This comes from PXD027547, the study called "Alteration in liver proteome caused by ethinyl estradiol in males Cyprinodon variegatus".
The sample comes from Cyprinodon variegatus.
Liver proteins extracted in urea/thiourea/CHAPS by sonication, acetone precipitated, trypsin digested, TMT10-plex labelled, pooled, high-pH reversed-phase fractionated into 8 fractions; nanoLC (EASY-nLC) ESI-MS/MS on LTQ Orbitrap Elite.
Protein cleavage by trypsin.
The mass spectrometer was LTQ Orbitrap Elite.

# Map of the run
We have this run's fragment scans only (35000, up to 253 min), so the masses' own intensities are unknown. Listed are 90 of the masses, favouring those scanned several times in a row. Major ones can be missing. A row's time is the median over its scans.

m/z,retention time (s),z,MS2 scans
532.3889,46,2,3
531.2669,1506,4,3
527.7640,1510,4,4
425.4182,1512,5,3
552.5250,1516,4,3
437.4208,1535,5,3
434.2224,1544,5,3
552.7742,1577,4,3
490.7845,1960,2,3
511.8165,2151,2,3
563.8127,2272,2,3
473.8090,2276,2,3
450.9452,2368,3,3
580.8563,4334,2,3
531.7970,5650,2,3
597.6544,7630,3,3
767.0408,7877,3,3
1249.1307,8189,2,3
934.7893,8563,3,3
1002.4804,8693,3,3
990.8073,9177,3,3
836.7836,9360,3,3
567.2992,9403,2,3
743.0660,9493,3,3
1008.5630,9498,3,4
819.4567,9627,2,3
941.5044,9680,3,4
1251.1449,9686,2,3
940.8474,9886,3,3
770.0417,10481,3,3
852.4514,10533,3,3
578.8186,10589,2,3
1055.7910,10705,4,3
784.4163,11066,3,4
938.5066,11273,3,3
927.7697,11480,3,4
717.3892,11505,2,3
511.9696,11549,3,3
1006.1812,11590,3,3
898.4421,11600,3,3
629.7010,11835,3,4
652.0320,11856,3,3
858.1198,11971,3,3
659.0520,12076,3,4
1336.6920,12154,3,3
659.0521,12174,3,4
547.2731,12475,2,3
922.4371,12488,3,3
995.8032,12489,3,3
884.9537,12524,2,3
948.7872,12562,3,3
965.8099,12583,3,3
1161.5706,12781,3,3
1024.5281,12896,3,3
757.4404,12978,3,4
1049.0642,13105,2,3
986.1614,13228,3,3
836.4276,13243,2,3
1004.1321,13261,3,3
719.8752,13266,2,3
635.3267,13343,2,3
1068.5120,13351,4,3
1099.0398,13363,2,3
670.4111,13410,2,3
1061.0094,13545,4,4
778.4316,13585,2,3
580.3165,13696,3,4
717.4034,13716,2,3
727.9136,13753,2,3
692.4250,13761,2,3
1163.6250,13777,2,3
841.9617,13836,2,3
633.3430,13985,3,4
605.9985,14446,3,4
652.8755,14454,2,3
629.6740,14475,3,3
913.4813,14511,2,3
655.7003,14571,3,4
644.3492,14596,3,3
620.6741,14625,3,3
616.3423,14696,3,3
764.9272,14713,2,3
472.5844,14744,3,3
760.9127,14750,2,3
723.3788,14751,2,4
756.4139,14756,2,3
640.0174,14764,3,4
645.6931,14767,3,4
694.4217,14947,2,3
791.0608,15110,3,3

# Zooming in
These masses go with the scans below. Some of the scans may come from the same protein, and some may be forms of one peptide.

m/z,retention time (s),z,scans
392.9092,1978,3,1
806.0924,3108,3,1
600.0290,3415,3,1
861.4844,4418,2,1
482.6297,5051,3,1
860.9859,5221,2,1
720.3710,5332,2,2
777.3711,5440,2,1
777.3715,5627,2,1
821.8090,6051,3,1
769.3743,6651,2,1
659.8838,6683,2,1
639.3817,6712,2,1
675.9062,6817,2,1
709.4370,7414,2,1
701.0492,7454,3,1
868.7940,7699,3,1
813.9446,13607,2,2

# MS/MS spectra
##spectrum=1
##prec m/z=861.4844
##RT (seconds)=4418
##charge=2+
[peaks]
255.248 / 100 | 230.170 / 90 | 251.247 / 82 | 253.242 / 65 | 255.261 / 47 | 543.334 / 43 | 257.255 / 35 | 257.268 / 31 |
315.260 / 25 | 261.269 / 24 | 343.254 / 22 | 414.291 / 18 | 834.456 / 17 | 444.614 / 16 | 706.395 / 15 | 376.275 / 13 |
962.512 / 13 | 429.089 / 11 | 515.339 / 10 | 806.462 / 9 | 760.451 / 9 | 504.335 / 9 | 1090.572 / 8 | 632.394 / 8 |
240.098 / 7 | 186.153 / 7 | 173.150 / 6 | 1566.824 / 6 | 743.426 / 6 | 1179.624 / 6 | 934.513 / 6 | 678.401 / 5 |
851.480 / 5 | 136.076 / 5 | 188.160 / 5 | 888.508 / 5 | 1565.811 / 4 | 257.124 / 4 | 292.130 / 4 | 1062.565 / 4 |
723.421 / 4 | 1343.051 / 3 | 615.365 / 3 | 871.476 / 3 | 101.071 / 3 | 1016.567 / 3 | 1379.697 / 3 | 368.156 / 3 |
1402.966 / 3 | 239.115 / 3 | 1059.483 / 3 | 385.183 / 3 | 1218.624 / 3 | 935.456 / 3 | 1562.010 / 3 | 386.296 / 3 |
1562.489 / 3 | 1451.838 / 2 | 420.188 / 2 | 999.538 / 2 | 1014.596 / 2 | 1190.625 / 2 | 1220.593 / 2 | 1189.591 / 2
Assigned peaks: intact tag 230.170; b3 543.334; a1 315.260; b1 343.254; b2 414.291; b5 834.456; b4 706.395; y1 376.275; b6 962.512; a3 515.339; a5 806.462; y4 760.451; y2 504.335; b7 1090.572; y3 632.394; y4-NH3 743.426; y7 1179.624; a6 934.513; a4 678.401; imm. Y 136.076; y5 888.508; y3-NH3 615.365; y5-NH3 871.476; imm. Q 101.071; y6 1016.567; y9 1379.697; internal QQQ 385.183; b8 1218.624; a2 386.296; internal YQQ 420.188; y6-NH3 999.538
Likeliest peptide: (tmt)-IAEYQQQQQK(tmt) (99%)
From: NADH dehydrogenase [ubiquinone] flavoprotein 1, mitochondrial (NDUFV1, A0A3Q2DAU1)

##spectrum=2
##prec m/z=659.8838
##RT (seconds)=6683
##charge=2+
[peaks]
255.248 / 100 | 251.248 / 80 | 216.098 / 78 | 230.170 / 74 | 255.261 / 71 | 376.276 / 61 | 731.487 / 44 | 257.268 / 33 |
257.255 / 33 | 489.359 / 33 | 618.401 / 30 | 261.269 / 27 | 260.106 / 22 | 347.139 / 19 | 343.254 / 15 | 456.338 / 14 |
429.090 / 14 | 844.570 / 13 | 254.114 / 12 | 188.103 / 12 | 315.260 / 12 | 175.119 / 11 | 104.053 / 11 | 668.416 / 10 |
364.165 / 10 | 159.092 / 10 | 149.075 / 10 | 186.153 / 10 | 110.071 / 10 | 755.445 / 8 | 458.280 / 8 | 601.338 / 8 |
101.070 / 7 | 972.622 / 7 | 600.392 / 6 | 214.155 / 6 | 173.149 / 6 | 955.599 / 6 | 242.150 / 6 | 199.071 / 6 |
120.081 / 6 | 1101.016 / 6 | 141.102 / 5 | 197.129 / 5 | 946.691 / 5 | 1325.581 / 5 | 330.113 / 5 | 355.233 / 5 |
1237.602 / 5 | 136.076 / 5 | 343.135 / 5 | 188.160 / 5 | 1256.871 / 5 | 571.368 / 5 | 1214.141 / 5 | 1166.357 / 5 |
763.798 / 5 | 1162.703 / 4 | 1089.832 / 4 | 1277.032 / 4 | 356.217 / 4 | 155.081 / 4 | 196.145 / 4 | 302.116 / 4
Assigned peaks: b2 216.098; intact tag 230.170; y1 376.276; y4 731.487; y2 489.359; y3 618.401; b3 347.139; y5 844.570; a2 188.103; imm. M 104.053; imm. Q 101.070; y6 972.622; y3-H2O 600.392; y6-NH3 955.599; b2-NH3 199.071; b3-NH3 330.113; internal QIL 355.233; internal ILE 356.217
Likeliest peptide: TNMQILEIK(tmt) (99%)
From: Annexin (A0A3Q2CCN7)

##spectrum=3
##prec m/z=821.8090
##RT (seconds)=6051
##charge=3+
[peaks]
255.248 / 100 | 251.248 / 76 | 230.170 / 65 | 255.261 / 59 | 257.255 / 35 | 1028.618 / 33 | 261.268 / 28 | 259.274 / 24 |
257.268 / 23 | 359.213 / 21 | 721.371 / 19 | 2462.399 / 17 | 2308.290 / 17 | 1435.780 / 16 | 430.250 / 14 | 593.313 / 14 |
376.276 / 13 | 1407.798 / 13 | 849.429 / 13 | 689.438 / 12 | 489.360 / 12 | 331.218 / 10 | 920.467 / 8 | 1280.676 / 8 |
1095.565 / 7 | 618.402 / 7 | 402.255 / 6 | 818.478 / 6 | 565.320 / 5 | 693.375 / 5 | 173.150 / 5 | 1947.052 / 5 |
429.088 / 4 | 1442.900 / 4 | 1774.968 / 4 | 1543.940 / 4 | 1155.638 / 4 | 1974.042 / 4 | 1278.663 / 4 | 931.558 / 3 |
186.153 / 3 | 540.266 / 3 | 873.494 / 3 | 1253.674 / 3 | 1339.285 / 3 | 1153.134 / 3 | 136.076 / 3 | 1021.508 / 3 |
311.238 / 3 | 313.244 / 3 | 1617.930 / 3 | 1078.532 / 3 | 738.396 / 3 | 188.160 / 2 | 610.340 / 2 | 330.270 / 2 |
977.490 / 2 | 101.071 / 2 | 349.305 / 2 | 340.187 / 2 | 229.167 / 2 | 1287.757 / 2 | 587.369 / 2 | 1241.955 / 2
Assigned peaks: intact tag 230.170; y7 1028.618; b1 359.213; b4 721.371; b9 1435.780; b2 430.250; b3 593.313; y1 376.276; a9 1407.798; b5 849.429; y4 689.438; y2 489.360; a1 331.218; b6 920.467; y3 618.402; a2 402.255; y5 818.478; a3 565.320; a4 693.375; y9 1442.900; b12 1774.968; y10 1543.940; y6 931.558; internal PLEAE 540.266; imm. Y 136.076; b7 1021.508; b8 1078.532; imm. Q 101.071; internal PLE 340.187; internal ATGK(tmt) 587.369
Likeliest peptide: (tmt)-EAYQQATGK(tmt)PLEAELK(tmt) (99%)
From: Annexin (A0A3Q2CCN7)

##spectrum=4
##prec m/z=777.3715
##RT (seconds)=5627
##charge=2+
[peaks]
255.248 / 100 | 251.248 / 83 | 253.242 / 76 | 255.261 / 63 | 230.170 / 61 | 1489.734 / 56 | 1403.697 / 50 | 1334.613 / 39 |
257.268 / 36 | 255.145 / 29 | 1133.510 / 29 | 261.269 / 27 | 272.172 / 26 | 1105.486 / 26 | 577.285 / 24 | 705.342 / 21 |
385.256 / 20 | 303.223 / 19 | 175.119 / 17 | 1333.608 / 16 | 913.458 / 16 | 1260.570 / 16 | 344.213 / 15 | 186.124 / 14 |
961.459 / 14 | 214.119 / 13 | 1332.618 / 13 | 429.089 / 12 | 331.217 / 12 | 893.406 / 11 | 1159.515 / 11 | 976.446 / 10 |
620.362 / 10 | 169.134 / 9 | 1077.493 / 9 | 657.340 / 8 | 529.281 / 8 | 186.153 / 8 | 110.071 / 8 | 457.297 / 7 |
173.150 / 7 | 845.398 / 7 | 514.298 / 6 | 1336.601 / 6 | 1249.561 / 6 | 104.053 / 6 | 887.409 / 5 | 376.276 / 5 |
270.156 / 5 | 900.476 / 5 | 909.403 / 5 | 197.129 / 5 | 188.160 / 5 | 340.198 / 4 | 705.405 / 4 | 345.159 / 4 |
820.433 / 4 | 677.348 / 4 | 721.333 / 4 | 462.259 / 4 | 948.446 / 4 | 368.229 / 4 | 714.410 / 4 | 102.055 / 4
Assigned peaks: intact tag 230.170; y2-NH3 255.145; y2 272.172; b8-CH4SO 1105.486; b3 577.285; b4 705.342; y3 385.256; a1 303.223; y1 175.119; y8-CH4SO 913.458; b1 331.217; b7-CH4SO 976.446; b6-CH4SO 845.398; y4 514.298; imm. M 104.053; b6 909.403; a4 677.348; b2 462.259; y3-NH3 368.229; imm. E 102.055
Likeliest peptide: (tmt)-TMDQM(ox)GMEIPR (60%); (tmt)-TMDQMGM(ox)EIPR (40%)
The site of the modification is ambiguous.
From: Amine oxidase (A0A3Q2DHG4)

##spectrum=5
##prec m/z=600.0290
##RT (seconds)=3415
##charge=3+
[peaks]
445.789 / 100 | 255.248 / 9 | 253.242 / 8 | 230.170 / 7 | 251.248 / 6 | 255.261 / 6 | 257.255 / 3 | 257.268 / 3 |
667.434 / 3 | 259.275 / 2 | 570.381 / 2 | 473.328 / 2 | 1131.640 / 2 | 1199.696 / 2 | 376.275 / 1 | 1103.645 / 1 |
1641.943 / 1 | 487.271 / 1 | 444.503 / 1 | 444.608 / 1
Assigned peaks: intact tag 230.170; y4 667.434; y3 570.381; y2 473.328; b7 1131.640; y1 376.275; a7 1103.645; b3 487.271
Likeliest peptide: (tmt)-AADTGEK(tmt)PPPK(tmt) (90%)
From: Vasodilator-stimulated phosphoprotein (A0A3Q2DZZ7)

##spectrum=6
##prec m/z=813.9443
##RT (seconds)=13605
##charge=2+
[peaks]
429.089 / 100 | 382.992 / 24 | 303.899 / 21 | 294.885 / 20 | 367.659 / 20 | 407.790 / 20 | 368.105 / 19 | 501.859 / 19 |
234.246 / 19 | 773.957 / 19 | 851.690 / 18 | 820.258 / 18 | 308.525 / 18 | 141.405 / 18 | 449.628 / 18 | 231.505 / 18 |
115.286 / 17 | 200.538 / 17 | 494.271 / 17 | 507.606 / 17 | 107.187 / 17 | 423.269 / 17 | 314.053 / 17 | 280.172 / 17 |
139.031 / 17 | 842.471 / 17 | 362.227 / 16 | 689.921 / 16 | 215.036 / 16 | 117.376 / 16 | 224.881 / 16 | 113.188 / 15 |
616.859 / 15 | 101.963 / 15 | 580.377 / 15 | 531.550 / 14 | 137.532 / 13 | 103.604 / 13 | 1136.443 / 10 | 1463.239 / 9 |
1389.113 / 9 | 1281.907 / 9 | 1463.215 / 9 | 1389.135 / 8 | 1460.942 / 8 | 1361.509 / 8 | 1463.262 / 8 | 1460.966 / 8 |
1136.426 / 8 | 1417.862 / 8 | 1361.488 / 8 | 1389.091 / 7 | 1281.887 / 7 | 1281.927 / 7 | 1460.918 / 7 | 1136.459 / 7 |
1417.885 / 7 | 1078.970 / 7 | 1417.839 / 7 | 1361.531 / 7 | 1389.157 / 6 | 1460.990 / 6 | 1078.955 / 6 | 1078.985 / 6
Assigned peaks: no assignments
Likeliest peptide: none found

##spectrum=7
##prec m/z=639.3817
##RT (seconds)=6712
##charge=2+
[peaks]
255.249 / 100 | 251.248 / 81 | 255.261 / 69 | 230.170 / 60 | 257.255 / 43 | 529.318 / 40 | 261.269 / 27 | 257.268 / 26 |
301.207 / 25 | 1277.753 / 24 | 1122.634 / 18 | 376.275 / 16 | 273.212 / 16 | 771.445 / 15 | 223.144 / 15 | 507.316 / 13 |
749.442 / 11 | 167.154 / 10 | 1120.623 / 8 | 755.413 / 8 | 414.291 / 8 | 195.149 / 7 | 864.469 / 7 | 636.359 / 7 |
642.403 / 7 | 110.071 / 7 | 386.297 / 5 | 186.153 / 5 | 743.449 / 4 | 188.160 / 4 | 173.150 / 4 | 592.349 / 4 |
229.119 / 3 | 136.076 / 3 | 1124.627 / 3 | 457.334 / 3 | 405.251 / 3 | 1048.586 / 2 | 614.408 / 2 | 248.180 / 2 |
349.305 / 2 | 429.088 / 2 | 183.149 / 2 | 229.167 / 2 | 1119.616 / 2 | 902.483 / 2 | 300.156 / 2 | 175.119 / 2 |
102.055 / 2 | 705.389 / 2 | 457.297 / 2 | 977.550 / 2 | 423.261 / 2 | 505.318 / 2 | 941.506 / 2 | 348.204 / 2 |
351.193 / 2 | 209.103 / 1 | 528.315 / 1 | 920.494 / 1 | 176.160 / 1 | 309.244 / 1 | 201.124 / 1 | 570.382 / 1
Assigned peaks: intact tag 230.170; b3 529.318; b1 301.207; p 1277.753; y1 376.275; a1 273.212; b5 771.445; y2 507.316; y4 749.442; b2 414.291; y5 864.469; y3 636.359; b4 642.403; a2 386.297; a5 743.449; a4 614.408; b6 902.483; imm. E 102.055; y6 977.550
Likeliest peptide: (tmt)-AIDLEMK(tmt) (99%)
From: Annexin (A0A3Q2CCN7)

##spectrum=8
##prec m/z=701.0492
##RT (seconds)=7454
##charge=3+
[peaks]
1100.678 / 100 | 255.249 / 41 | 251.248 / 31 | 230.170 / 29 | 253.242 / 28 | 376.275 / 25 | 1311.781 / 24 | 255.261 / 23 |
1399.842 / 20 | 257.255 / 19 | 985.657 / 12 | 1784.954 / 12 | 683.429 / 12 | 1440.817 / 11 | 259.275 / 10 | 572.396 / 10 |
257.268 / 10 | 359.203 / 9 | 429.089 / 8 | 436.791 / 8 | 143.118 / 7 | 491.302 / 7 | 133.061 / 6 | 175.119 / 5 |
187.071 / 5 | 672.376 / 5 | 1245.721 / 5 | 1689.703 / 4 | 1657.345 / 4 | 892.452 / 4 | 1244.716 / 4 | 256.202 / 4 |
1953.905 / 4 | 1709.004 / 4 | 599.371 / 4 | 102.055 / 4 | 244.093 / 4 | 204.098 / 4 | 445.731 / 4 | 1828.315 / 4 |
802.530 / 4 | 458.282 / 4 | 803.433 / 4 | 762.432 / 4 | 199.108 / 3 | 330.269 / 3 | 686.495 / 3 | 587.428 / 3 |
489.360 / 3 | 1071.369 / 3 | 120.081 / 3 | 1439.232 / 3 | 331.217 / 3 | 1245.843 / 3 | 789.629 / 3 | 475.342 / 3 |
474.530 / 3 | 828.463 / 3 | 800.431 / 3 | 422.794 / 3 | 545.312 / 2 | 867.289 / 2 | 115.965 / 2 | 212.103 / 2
Assigned peaks: b5 1100.678; intact tag 230.170; b7 1311.781; b4 985.657; b11 1784.954; b8 1440.817; b3^2 436.791; y1 133.061; y2-NH3 187.071; b6^2 599.371; imm. E 102.055; y2 204.098; b9-H2O^2 762.432; b2 686.495; b1 587.428; b10^2 828.463
Likeliest peptide: (tmt)-K(tmt)VWLDPNETNEIAN (99%)
From: Ribosomal protein L19 (A0A3Q2CX75)

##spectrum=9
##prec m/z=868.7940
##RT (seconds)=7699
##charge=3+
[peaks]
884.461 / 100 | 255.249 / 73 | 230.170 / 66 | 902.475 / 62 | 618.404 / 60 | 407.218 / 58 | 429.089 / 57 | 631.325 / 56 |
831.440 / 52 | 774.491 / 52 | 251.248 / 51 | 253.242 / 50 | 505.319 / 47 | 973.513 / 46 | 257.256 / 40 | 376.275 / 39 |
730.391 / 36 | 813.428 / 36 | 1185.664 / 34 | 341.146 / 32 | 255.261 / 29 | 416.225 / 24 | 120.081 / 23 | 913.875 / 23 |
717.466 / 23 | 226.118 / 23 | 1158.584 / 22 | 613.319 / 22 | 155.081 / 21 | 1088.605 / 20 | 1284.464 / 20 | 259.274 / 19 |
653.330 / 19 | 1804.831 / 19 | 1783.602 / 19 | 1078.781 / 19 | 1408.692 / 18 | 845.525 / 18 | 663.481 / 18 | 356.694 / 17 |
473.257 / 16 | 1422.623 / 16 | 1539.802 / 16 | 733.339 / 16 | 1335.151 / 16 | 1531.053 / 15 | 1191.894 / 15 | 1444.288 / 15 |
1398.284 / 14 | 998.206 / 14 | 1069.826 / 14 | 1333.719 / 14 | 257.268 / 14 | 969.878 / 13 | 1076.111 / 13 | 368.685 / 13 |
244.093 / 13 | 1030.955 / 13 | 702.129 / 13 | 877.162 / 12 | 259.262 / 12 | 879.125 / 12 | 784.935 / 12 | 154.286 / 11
Assigned peaks: b7-H2O 884.461; intact tag 230.170; b7 902.475; y3 618.404; b4 631.325; b6 831.440; y5 774.491; y2 505.319; b8 973.513; y1 376.275; b5 730.391; b6-H2O 813.428; y10 1185.664; internal PGAD 341.146; imm. F 120.081; y4 717.466; internal PGA 226.118; b10 1158.584; b4-H2O 613.319; internal PG 155.081; y9 1088.605; y6 845.525; b2 473.257; internal GAD 244.093
Likeliest peptide: (tmt)-NEGTVTAAANFNPGADAGVLEK(tmt) (99%)
From: Annexin (A0A3Q2CCN7)

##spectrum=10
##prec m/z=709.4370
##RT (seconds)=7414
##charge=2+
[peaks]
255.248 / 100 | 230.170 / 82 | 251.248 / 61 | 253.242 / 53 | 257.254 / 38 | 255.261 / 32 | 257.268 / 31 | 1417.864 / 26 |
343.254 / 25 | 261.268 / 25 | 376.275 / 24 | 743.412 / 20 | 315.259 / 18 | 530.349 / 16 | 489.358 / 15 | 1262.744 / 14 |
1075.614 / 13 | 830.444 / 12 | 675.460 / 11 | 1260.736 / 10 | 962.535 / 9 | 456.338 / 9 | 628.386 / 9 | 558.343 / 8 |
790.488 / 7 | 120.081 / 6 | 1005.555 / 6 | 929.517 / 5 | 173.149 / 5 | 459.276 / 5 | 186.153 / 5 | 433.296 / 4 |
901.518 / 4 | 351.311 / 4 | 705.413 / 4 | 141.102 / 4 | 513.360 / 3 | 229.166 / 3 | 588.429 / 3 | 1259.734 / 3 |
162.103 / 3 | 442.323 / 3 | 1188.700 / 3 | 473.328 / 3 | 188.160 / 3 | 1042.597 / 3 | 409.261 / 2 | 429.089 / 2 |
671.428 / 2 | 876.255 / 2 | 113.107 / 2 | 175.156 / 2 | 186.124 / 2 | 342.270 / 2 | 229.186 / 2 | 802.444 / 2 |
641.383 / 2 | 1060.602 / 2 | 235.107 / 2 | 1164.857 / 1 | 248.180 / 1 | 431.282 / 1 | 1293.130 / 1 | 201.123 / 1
Assigned peaks: intact tag 230.170; p 1417.864; b1 343.254; y1 376.275; b5 743.412; a1 315.259; y2 489.358; y8 1075.614; b6 830.444; y4 675.460; y7 962.535; b2 456.338; b4 628.386; y5 790.488; b7 929.517; a7 901.518; b3 513.360; y3 588.429; b8 1042.597; a6 802.444
Likeliest peptide: (tmt)-ILGDDSVLK(tmt) (99%)
From: ATP-binding cassette, sub-family D (ALD), member 2 (A0A3Q2DLC0)

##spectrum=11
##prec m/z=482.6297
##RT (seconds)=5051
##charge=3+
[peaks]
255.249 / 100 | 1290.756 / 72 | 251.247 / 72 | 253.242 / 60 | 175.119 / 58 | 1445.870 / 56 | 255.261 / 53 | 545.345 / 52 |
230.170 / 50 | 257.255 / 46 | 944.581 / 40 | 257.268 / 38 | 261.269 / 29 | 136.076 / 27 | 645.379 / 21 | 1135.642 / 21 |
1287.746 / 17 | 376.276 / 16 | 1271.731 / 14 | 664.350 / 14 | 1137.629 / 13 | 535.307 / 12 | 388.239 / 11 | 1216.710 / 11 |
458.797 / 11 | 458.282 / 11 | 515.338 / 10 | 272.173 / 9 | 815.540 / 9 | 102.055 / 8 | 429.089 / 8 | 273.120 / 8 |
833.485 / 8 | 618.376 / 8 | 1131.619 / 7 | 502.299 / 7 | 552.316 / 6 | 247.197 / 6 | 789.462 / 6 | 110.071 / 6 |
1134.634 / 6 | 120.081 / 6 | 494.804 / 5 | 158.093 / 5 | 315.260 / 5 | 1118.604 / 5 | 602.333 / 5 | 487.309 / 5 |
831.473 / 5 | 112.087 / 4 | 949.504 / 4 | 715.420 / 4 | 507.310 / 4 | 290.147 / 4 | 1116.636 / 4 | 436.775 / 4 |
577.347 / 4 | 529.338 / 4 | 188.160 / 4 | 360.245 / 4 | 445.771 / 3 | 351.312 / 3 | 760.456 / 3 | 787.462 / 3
Assigned peaks: y1 175.119; p 1445.870; intact tag 230.170; b4 944.581; b2 458.282; b3 815.540; imm. E 102.055; y2-NH3 273.120; y4 502.299; y7^2 552.316; y6^2 494.804; y1-NH3 158.093; a1 315.260; imm. R-NH3 112.087; y2 290.147; b5^2 529.338
Likeliest peptide: (tmt)-IDK(tmt)ELVDR (90%)
From: Tryptophan--tRNA ligase, cytoplasmic (A0A3Q2D3W6)

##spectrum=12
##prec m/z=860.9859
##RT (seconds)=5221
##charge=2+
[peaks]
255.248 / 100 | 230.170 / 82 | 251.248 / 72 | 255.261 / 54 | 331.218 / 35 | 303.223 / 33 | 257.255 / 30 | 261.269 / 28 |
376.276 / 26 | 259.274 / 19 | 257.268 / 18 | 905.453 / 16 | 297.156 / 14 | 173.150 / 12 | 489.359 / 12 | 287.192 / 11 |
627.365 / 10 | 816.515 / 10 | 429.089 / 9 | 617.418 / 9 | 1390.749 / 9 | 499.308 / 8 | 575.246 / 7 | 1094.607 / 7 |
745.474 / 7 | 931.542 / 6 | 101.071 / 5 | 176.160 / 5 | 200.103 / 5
Assigned peaks: intact tag 230.170; b1 331.218; a1 303.223; y1 376.276; b6 905.453; internal PAQ 297.156; y2 489.359; b4 627.365; y5 816.515; y3 617.418; y10 1390.749; b3 499.308; internal PAQYD 575.246; y7 1094.607; y4 745.474; y6 931.542; imm. Q 101.071
Likeliest peptide: (tmt)-TPAQYDAQQLK(tmt) (99%)
From: Annexin (A0A3Q2CCN7)

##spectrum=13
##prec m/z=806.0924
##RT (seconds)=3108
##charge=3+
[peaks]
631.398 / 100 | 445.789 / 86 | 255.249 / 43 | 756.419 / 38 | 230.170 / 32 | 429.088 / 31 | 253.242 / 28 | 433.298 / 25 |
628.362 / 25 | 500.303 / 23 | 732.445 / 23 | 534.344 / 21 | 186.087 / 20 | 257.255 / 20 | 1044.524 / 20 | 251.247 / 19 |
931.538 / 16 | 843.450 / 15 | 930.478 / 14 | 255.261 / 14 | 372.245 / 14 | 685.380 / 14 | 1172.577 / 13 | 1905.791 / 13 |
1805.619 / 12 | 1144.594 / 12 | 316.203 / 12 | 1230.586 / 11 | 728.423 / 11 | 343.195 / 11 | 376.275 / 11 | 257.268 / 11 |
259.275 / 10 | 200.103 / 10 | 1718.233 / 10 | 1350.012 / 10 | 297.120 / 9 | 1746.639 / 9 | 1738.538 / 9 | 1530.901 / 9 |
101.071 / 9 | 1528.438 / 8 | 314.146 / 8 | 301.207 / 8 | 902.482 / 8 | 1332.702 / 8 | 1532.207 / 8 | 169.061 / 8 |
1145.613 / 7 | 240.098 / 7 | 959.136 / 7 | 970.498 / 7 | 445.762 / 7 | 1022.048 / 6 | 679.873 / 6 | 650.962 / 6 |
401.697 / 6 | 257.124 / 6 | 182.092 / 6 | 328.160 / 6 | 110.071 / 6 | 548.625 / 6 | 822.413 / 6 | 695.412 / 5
Assigned peaks: y4 631.398; b6 756.419; intact tag 230.170; y2 433.298; b4 628.362; b3 500.303; y5 732.445; y3 534.344; internal QG 186.087; b10 1044.524; y7 931.538; b7 843.450; b8 930.478; b2 372.245; b5 685.380; b11 1172.577; a11 1144.594; y4^2 316.203; a6 728.423; y1 376.275; internal AQ 200.103; imm. Q 101.071; internal QQG 314.146; b1 301.207; internal QQ 257.124; internal AQQ 328.160; y15-NH3^2 822.413
Likeliest peptide: (tmt)-AAQQGASSGGQGQQAQTPTGK(tmt) (99%)
From: non-specific serine/threonine protein kinase (A0A3Q2DJV4)

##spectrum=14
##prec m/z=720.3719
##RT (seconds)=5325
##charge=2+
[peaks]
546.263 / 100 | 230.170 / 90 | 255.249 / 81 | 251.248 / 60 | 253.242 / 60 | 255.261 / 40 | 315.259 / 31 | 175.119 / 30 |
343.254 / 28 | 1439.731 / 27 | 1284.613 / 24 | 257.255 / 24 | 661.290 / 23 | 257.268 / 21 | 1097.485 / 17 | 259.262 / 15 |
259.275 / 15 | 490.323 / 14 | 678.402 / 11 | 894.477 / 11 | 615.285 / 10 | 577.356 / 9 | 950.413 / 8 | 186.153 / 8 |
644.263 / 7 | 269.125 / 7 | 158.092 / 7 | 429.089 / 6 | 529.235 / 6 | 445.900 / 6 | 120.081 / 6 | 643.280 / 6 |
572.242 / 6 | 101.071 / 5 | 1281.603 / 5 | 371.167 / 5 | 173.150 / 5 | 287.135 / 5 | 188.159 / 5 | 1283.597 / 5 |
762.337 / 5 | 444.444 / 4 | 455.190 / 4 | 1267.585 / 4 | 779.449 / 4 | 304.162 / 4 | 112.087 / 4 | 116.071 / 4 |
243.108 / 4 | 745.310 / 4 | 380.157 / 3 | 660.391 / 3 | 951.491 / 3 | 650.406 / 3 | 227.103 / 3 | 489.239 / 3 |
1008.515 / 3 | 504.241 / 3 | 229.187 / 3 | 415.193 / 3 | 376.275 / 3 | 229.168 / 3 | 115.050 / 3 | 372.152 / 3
Assigned peaks: y5 546.263; intact tag 230.170; a1 315.259; y1 175.119; b1 343.254; p 1439.731; y6 661.290; y10 1097.485; b2 490.323; b4 678.402; b6 894.477; b3 577.356; y9 950.413; y6-NH3 644.263; y1-NH3 158.092; y5-NH3 529.235; imm. F 120.081; y6-H2O 643.280; imm. Q 101.071; y2-NH3 287.135; y7 762.337; b5 779.449; y2 304.162; imm. R-NH3 112.087; internal GGQ 243.108; y7-NH3 745.310; b4-H2O 660.391; b7 951.491; a4 650.406; y4 489.239; b8 1008.515; y3-NH3 415.193; internal GGQE 372.152
Likeliest peptide: (tmt)-IFSTTN(deam)GGQER (99%)
From: Amine oxidase (A0A3Q2DHG4)

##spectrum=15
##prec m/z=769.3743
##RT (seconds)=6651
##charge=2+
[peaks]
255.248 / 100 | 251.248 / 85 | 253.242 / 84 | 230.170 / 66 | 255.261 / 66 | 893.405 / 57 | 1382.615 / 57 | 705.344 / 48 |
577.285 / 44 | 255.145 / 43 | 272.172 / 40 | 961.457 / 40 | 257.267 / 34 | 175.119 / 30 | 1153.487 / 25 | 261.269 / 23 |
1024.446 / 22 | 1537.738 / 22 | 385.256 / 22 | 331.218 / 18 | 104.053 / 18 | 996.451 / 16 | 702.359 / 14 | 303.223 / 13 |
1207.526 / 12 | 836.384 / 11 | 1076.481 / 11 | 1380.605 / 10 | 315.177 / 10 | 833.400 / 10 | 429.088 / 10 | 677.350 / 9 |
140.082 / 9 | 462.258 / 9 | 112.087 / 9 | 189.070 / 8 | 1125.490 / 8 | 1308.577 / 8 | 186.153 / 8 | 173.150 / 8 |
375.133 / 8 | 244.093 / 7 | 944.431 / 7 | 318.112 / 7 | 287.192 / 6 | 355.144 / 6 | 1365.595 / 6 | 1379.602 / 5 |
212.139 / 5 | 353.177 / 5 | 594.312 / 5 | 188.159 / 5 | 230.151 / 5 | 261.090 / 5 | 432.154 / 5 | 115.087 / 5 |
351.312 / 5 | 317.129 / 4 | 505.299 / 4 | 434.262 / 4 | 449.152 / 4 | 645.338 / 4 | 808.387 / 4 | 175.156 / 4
Assigned peaks: intact tag 230.170; b6 893.405; b4 705.344; b3 577.285; y2-NH3 255.145; y2 272.172; y8 961.457; y1 175.119; b8 1153.487; b7 1024.446; p 1537.738; y3 385.256; b1 331.218; imm. M 104.053; a7 996.451; y6 702.359; a1 303.223; y10 1207.526; b5 836.384; y9 1076.481; y7 833.400; a4 677.350; b2 462.258; imm. R-NH3 112.087; a8 1125.490; internal MDQ 375.133; y8-NH3 944.431; internal GME 318.112; internal DQMG 432.154; internal QMG 317.129; a2 434.262; internal MGME 449.152; y5 645.338; a5 808.387
Likeliest peptide: (tmt)-TMDQMGMEIPR (99%)
From: Amine oxidase (A0A3Q2DHG4)

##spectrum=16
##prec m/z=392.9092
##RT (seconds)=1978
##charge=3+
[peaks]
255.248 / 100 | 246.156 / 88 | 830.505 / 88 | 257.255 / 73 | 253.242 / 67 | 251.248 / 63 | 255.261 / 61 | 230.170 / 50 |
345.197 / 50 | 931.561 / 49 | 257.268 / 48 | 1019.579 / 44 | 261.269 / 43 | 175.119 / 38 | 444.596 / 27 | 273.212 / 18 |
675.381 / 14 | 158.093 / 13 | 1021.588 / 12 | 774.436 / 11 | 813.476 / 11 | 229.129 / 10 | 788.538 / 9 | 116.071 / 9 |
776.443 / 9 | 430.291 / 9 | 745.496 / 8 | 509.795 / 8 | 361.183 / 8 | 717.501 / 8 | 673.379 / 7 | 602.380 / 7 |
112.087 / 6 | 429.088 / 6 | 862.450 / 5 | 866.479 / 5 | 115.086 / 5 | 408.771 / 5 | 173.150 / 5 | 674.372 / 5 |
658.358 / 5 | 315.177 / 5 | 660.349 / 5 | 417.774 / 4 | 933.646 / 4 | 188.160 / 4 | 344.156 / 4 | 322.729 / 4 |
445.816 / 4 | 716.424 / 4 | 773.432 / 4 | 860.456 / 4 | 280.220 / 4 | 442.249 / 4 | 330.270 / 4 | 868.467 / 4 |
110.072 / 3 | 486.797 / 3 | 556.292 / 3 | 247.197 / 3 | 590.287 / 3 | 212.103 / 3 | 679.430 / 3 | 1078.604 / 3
Assigned peaks: y2 246.156; intact tag 230.170; b5 931.561; y1 175.119; y1-NH3 158.093; y2-NH3 229.129; b3 745.496; y3 361.183; a3 717.501; imm. R-NH3 112.087; b4^2 408.771; y3-NH3 344.156; b2^2 322.729; y6 590.287
Likeliest peptide: (tmt)-K(tmt)GTAN(deam)AR (99%)
From: Ribosomal protein L19 (A0A3Q2CX75)

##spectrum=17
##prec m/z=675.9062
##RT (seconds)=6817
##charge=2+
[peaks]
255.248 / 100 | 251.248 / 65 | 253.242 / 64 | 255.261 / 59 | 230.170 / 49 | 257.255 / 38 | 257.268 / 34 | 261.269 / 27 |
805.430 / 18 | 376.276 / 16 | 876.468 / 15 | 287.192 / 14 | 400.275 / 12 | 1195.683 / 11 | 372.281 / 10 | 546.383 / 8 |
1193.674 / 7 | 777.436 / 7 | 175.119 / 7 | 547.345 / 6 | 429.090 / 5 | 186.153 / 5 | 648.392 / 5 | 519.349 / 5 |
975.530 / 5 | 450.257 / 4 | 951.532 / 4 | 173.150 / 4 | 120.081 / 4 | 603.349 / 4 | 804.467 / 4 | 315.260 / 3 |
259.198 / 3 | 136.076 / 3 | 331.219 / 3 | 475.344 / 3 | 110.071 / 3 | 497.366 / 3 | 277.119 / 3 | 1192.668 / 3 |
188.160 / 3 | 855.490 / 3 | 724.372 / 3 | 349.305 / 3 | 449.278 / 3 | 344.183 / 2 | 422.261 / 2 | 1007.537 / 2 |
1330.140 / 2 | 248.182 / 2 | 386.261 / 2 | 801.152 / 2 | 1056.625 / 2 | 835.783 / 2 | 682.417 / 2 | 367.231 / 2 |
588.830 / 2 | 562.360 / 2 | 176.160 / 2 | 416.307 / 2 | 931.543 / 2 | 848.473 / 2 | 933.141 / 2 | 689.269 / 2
Assigned peaks: intact tag 230.170; b5 805.430; y1 376.276; b6 876.468; b1 287.192; b2 400.275; a2 372.281; y3 546.383; a5 777.436; b3 547.345; a3 519.349; b7 975.530; y6 951.532; imm. F 120.081; y5 804.467; a1 259.198; y2 475.344; a6 848.473
Likeliest peptide: (tmt)-GLFEEAVK(tmt) (75%); other (25%)
From: Nuclear pore complex protein Nup93 (A0A3Q2FRY8), if the peptide is right

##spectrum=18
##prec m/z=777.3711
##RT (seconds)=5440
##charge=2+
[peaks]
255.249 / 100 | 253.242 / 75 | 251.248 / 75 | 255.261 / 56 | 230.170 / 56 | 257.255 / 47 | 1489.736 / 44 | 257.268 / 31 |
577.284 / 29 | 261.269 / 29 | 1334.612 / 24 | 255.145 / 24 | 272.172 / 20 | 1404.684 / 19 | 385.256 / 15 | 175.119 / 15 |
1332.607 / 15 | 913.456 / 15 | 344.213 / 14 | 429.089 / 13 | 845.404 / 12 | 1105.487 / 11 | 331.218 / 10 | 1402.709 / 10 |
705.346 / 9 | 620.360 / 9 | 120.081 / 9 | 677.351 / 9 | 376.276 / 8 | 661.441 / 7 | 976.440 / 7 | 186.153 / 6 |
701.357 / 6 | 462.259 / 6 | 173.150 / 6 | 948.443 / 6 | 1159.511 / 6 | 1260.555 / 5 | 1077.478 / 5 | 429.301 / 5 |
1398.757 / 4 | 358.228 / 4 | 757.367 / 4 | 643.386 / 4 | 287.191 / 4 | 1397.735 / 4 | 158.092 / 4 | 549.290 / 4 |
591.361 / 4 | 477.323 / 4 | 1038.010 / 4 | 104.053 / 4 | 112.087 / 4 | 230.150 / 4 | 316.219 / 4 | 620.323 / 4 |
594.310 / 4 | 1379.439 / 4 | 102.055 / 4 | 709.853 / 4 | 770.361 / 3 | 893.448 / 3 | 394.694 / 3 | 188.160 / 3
Against scan 15, the neutral mass is about 15.99 Da heavier. Recurring here: scan 15's b1, b2, b3, b4, y1, y2 and y3.
Assigned peaks: intact tag 230.170; b3 577.284; y2-NH3 255.145; y2 272.172; y3 385.256; y1 175.119; y8-CH4SO 913.456; b6-CH4SO 845.404; b8-CH4SO 1105.487; b1 331.218; b4 705.346; a4 677.351; b7-CH4SO 976.440; b2 462.259; y1-NH3 158.092; a3 549.290; imm. M 104.053; imm. R-NH3 112.087; imm. E 102.055
Likeliest peptide: (tmt)-TMDQM(ox)GMEIPR (70%); (tmt)-TMDQMGM(ox)EIPR (20%)
The site of the modification is ambiguous.
From: Amine oxidase (A0A3Q2DHG4)

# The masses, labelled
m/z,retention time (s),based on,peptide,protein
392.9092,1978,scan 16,(tmt)-K(tmt)GTAN(deam)AR,Ribosomal protein L19 (A0A3Q2CX75)
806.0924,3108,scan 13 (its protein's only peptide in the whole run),(tmt)-AAQQGASSGGQGQQAQTPTGK(tmt),non-specific serine/threonine protein kinase (A0A3Q2DJV4) (rests on one peptide)
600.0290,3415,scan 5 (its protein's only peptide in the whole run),(tmt)-AADTGEK(tmt)PPPK(tmt),Vasodilator-stimulated phosphoprotein (A0A3Q2DZZ7) (rests on one peptide)
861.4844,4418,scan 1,(tmt)-IAEYQQQQQK(tmt),NDUFV1
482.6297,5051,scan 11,(tmt)-IDK(tmt)ELVDR,"Tryptophan--tRNA ligase, cytoplasmic (A0A3Q2D3W6)"
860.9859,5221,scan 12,(tmt)-TPAQYDAQQLK(tmt),Annexin (A0A3Q2CCN7)
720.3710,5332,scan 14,(tmt)-IFSTTN(deam)GGQER,Amine oxidase (A0A3Q2DHG4)
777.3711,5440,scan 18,(tmt)-TMDQM(ox)GMEIPR (site uncertain),Amine oxidase (A0A3Q2DHG4)
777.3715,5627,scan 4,(tmt)-TMDQM(ox)GMEIPR (site uncertain),Amine oxidase (A0A3Q2DHG4)
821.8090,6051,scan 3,(tmt)-EAYQQATGK(tmt)PLEAELK(tmt),Annexin (A0A3Q2CCN7)
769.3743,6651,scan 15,(tmt)-TMDQMGMEIPR,Amine oxidase (A0A3Q2DHG4)
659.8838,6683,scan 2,TNMQILEIK(tmt),Annexin (A0A3Q2CCN7)
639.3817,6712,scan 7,(tmt)-AIDLEMK(tmt),Annexin (A0A3Q2CCN7)
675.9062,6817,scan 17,(tmt)-GLFEEAVK(tmt) (uncertain),"Nuclear pore complex protein Nup93 (A0A3Q2FRY8), if the peptide is right"
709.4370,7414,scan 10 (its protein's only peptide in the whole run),(tmt)-ILGDDSVLK(tmt),"ATP-binding cassette, sub-family D (ALD), member 2 (A0A3Q2DLC0) (rests on one peptide)"
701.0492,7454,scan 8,(tmt)-K(tmt)VWLDPNETNEIAN,Ribosomal protein L19 (A0A3Q2CX75)
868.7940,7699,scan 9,(tmt)-NEGTVTAAANFNPGADAGVLEK(tmt),Annexin (A0A3Q2CCN7)
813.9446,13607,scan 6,not assigned,-

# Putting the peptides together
- Scans 2, 3, 7, 9 and 12: 5 peptides of Annexin (A0A3Q2CCN7). These scans cover residues 24-45, 74-89, 106-116, 137-145 and 241-247 of its 337 residues.
- Scans 4, 14, 15 and 18: 2 peptides of Amine oxidase (A0A3Q2DHG4). These scans cover residues 101-111 and 178-188 of its 464 residues.
- Scans 8 and 16: 2 peptides of Ribosomal protein L19 (A0A3Q2CX75). These scans cover residues 21-34 and 82-88 of its 196 residues.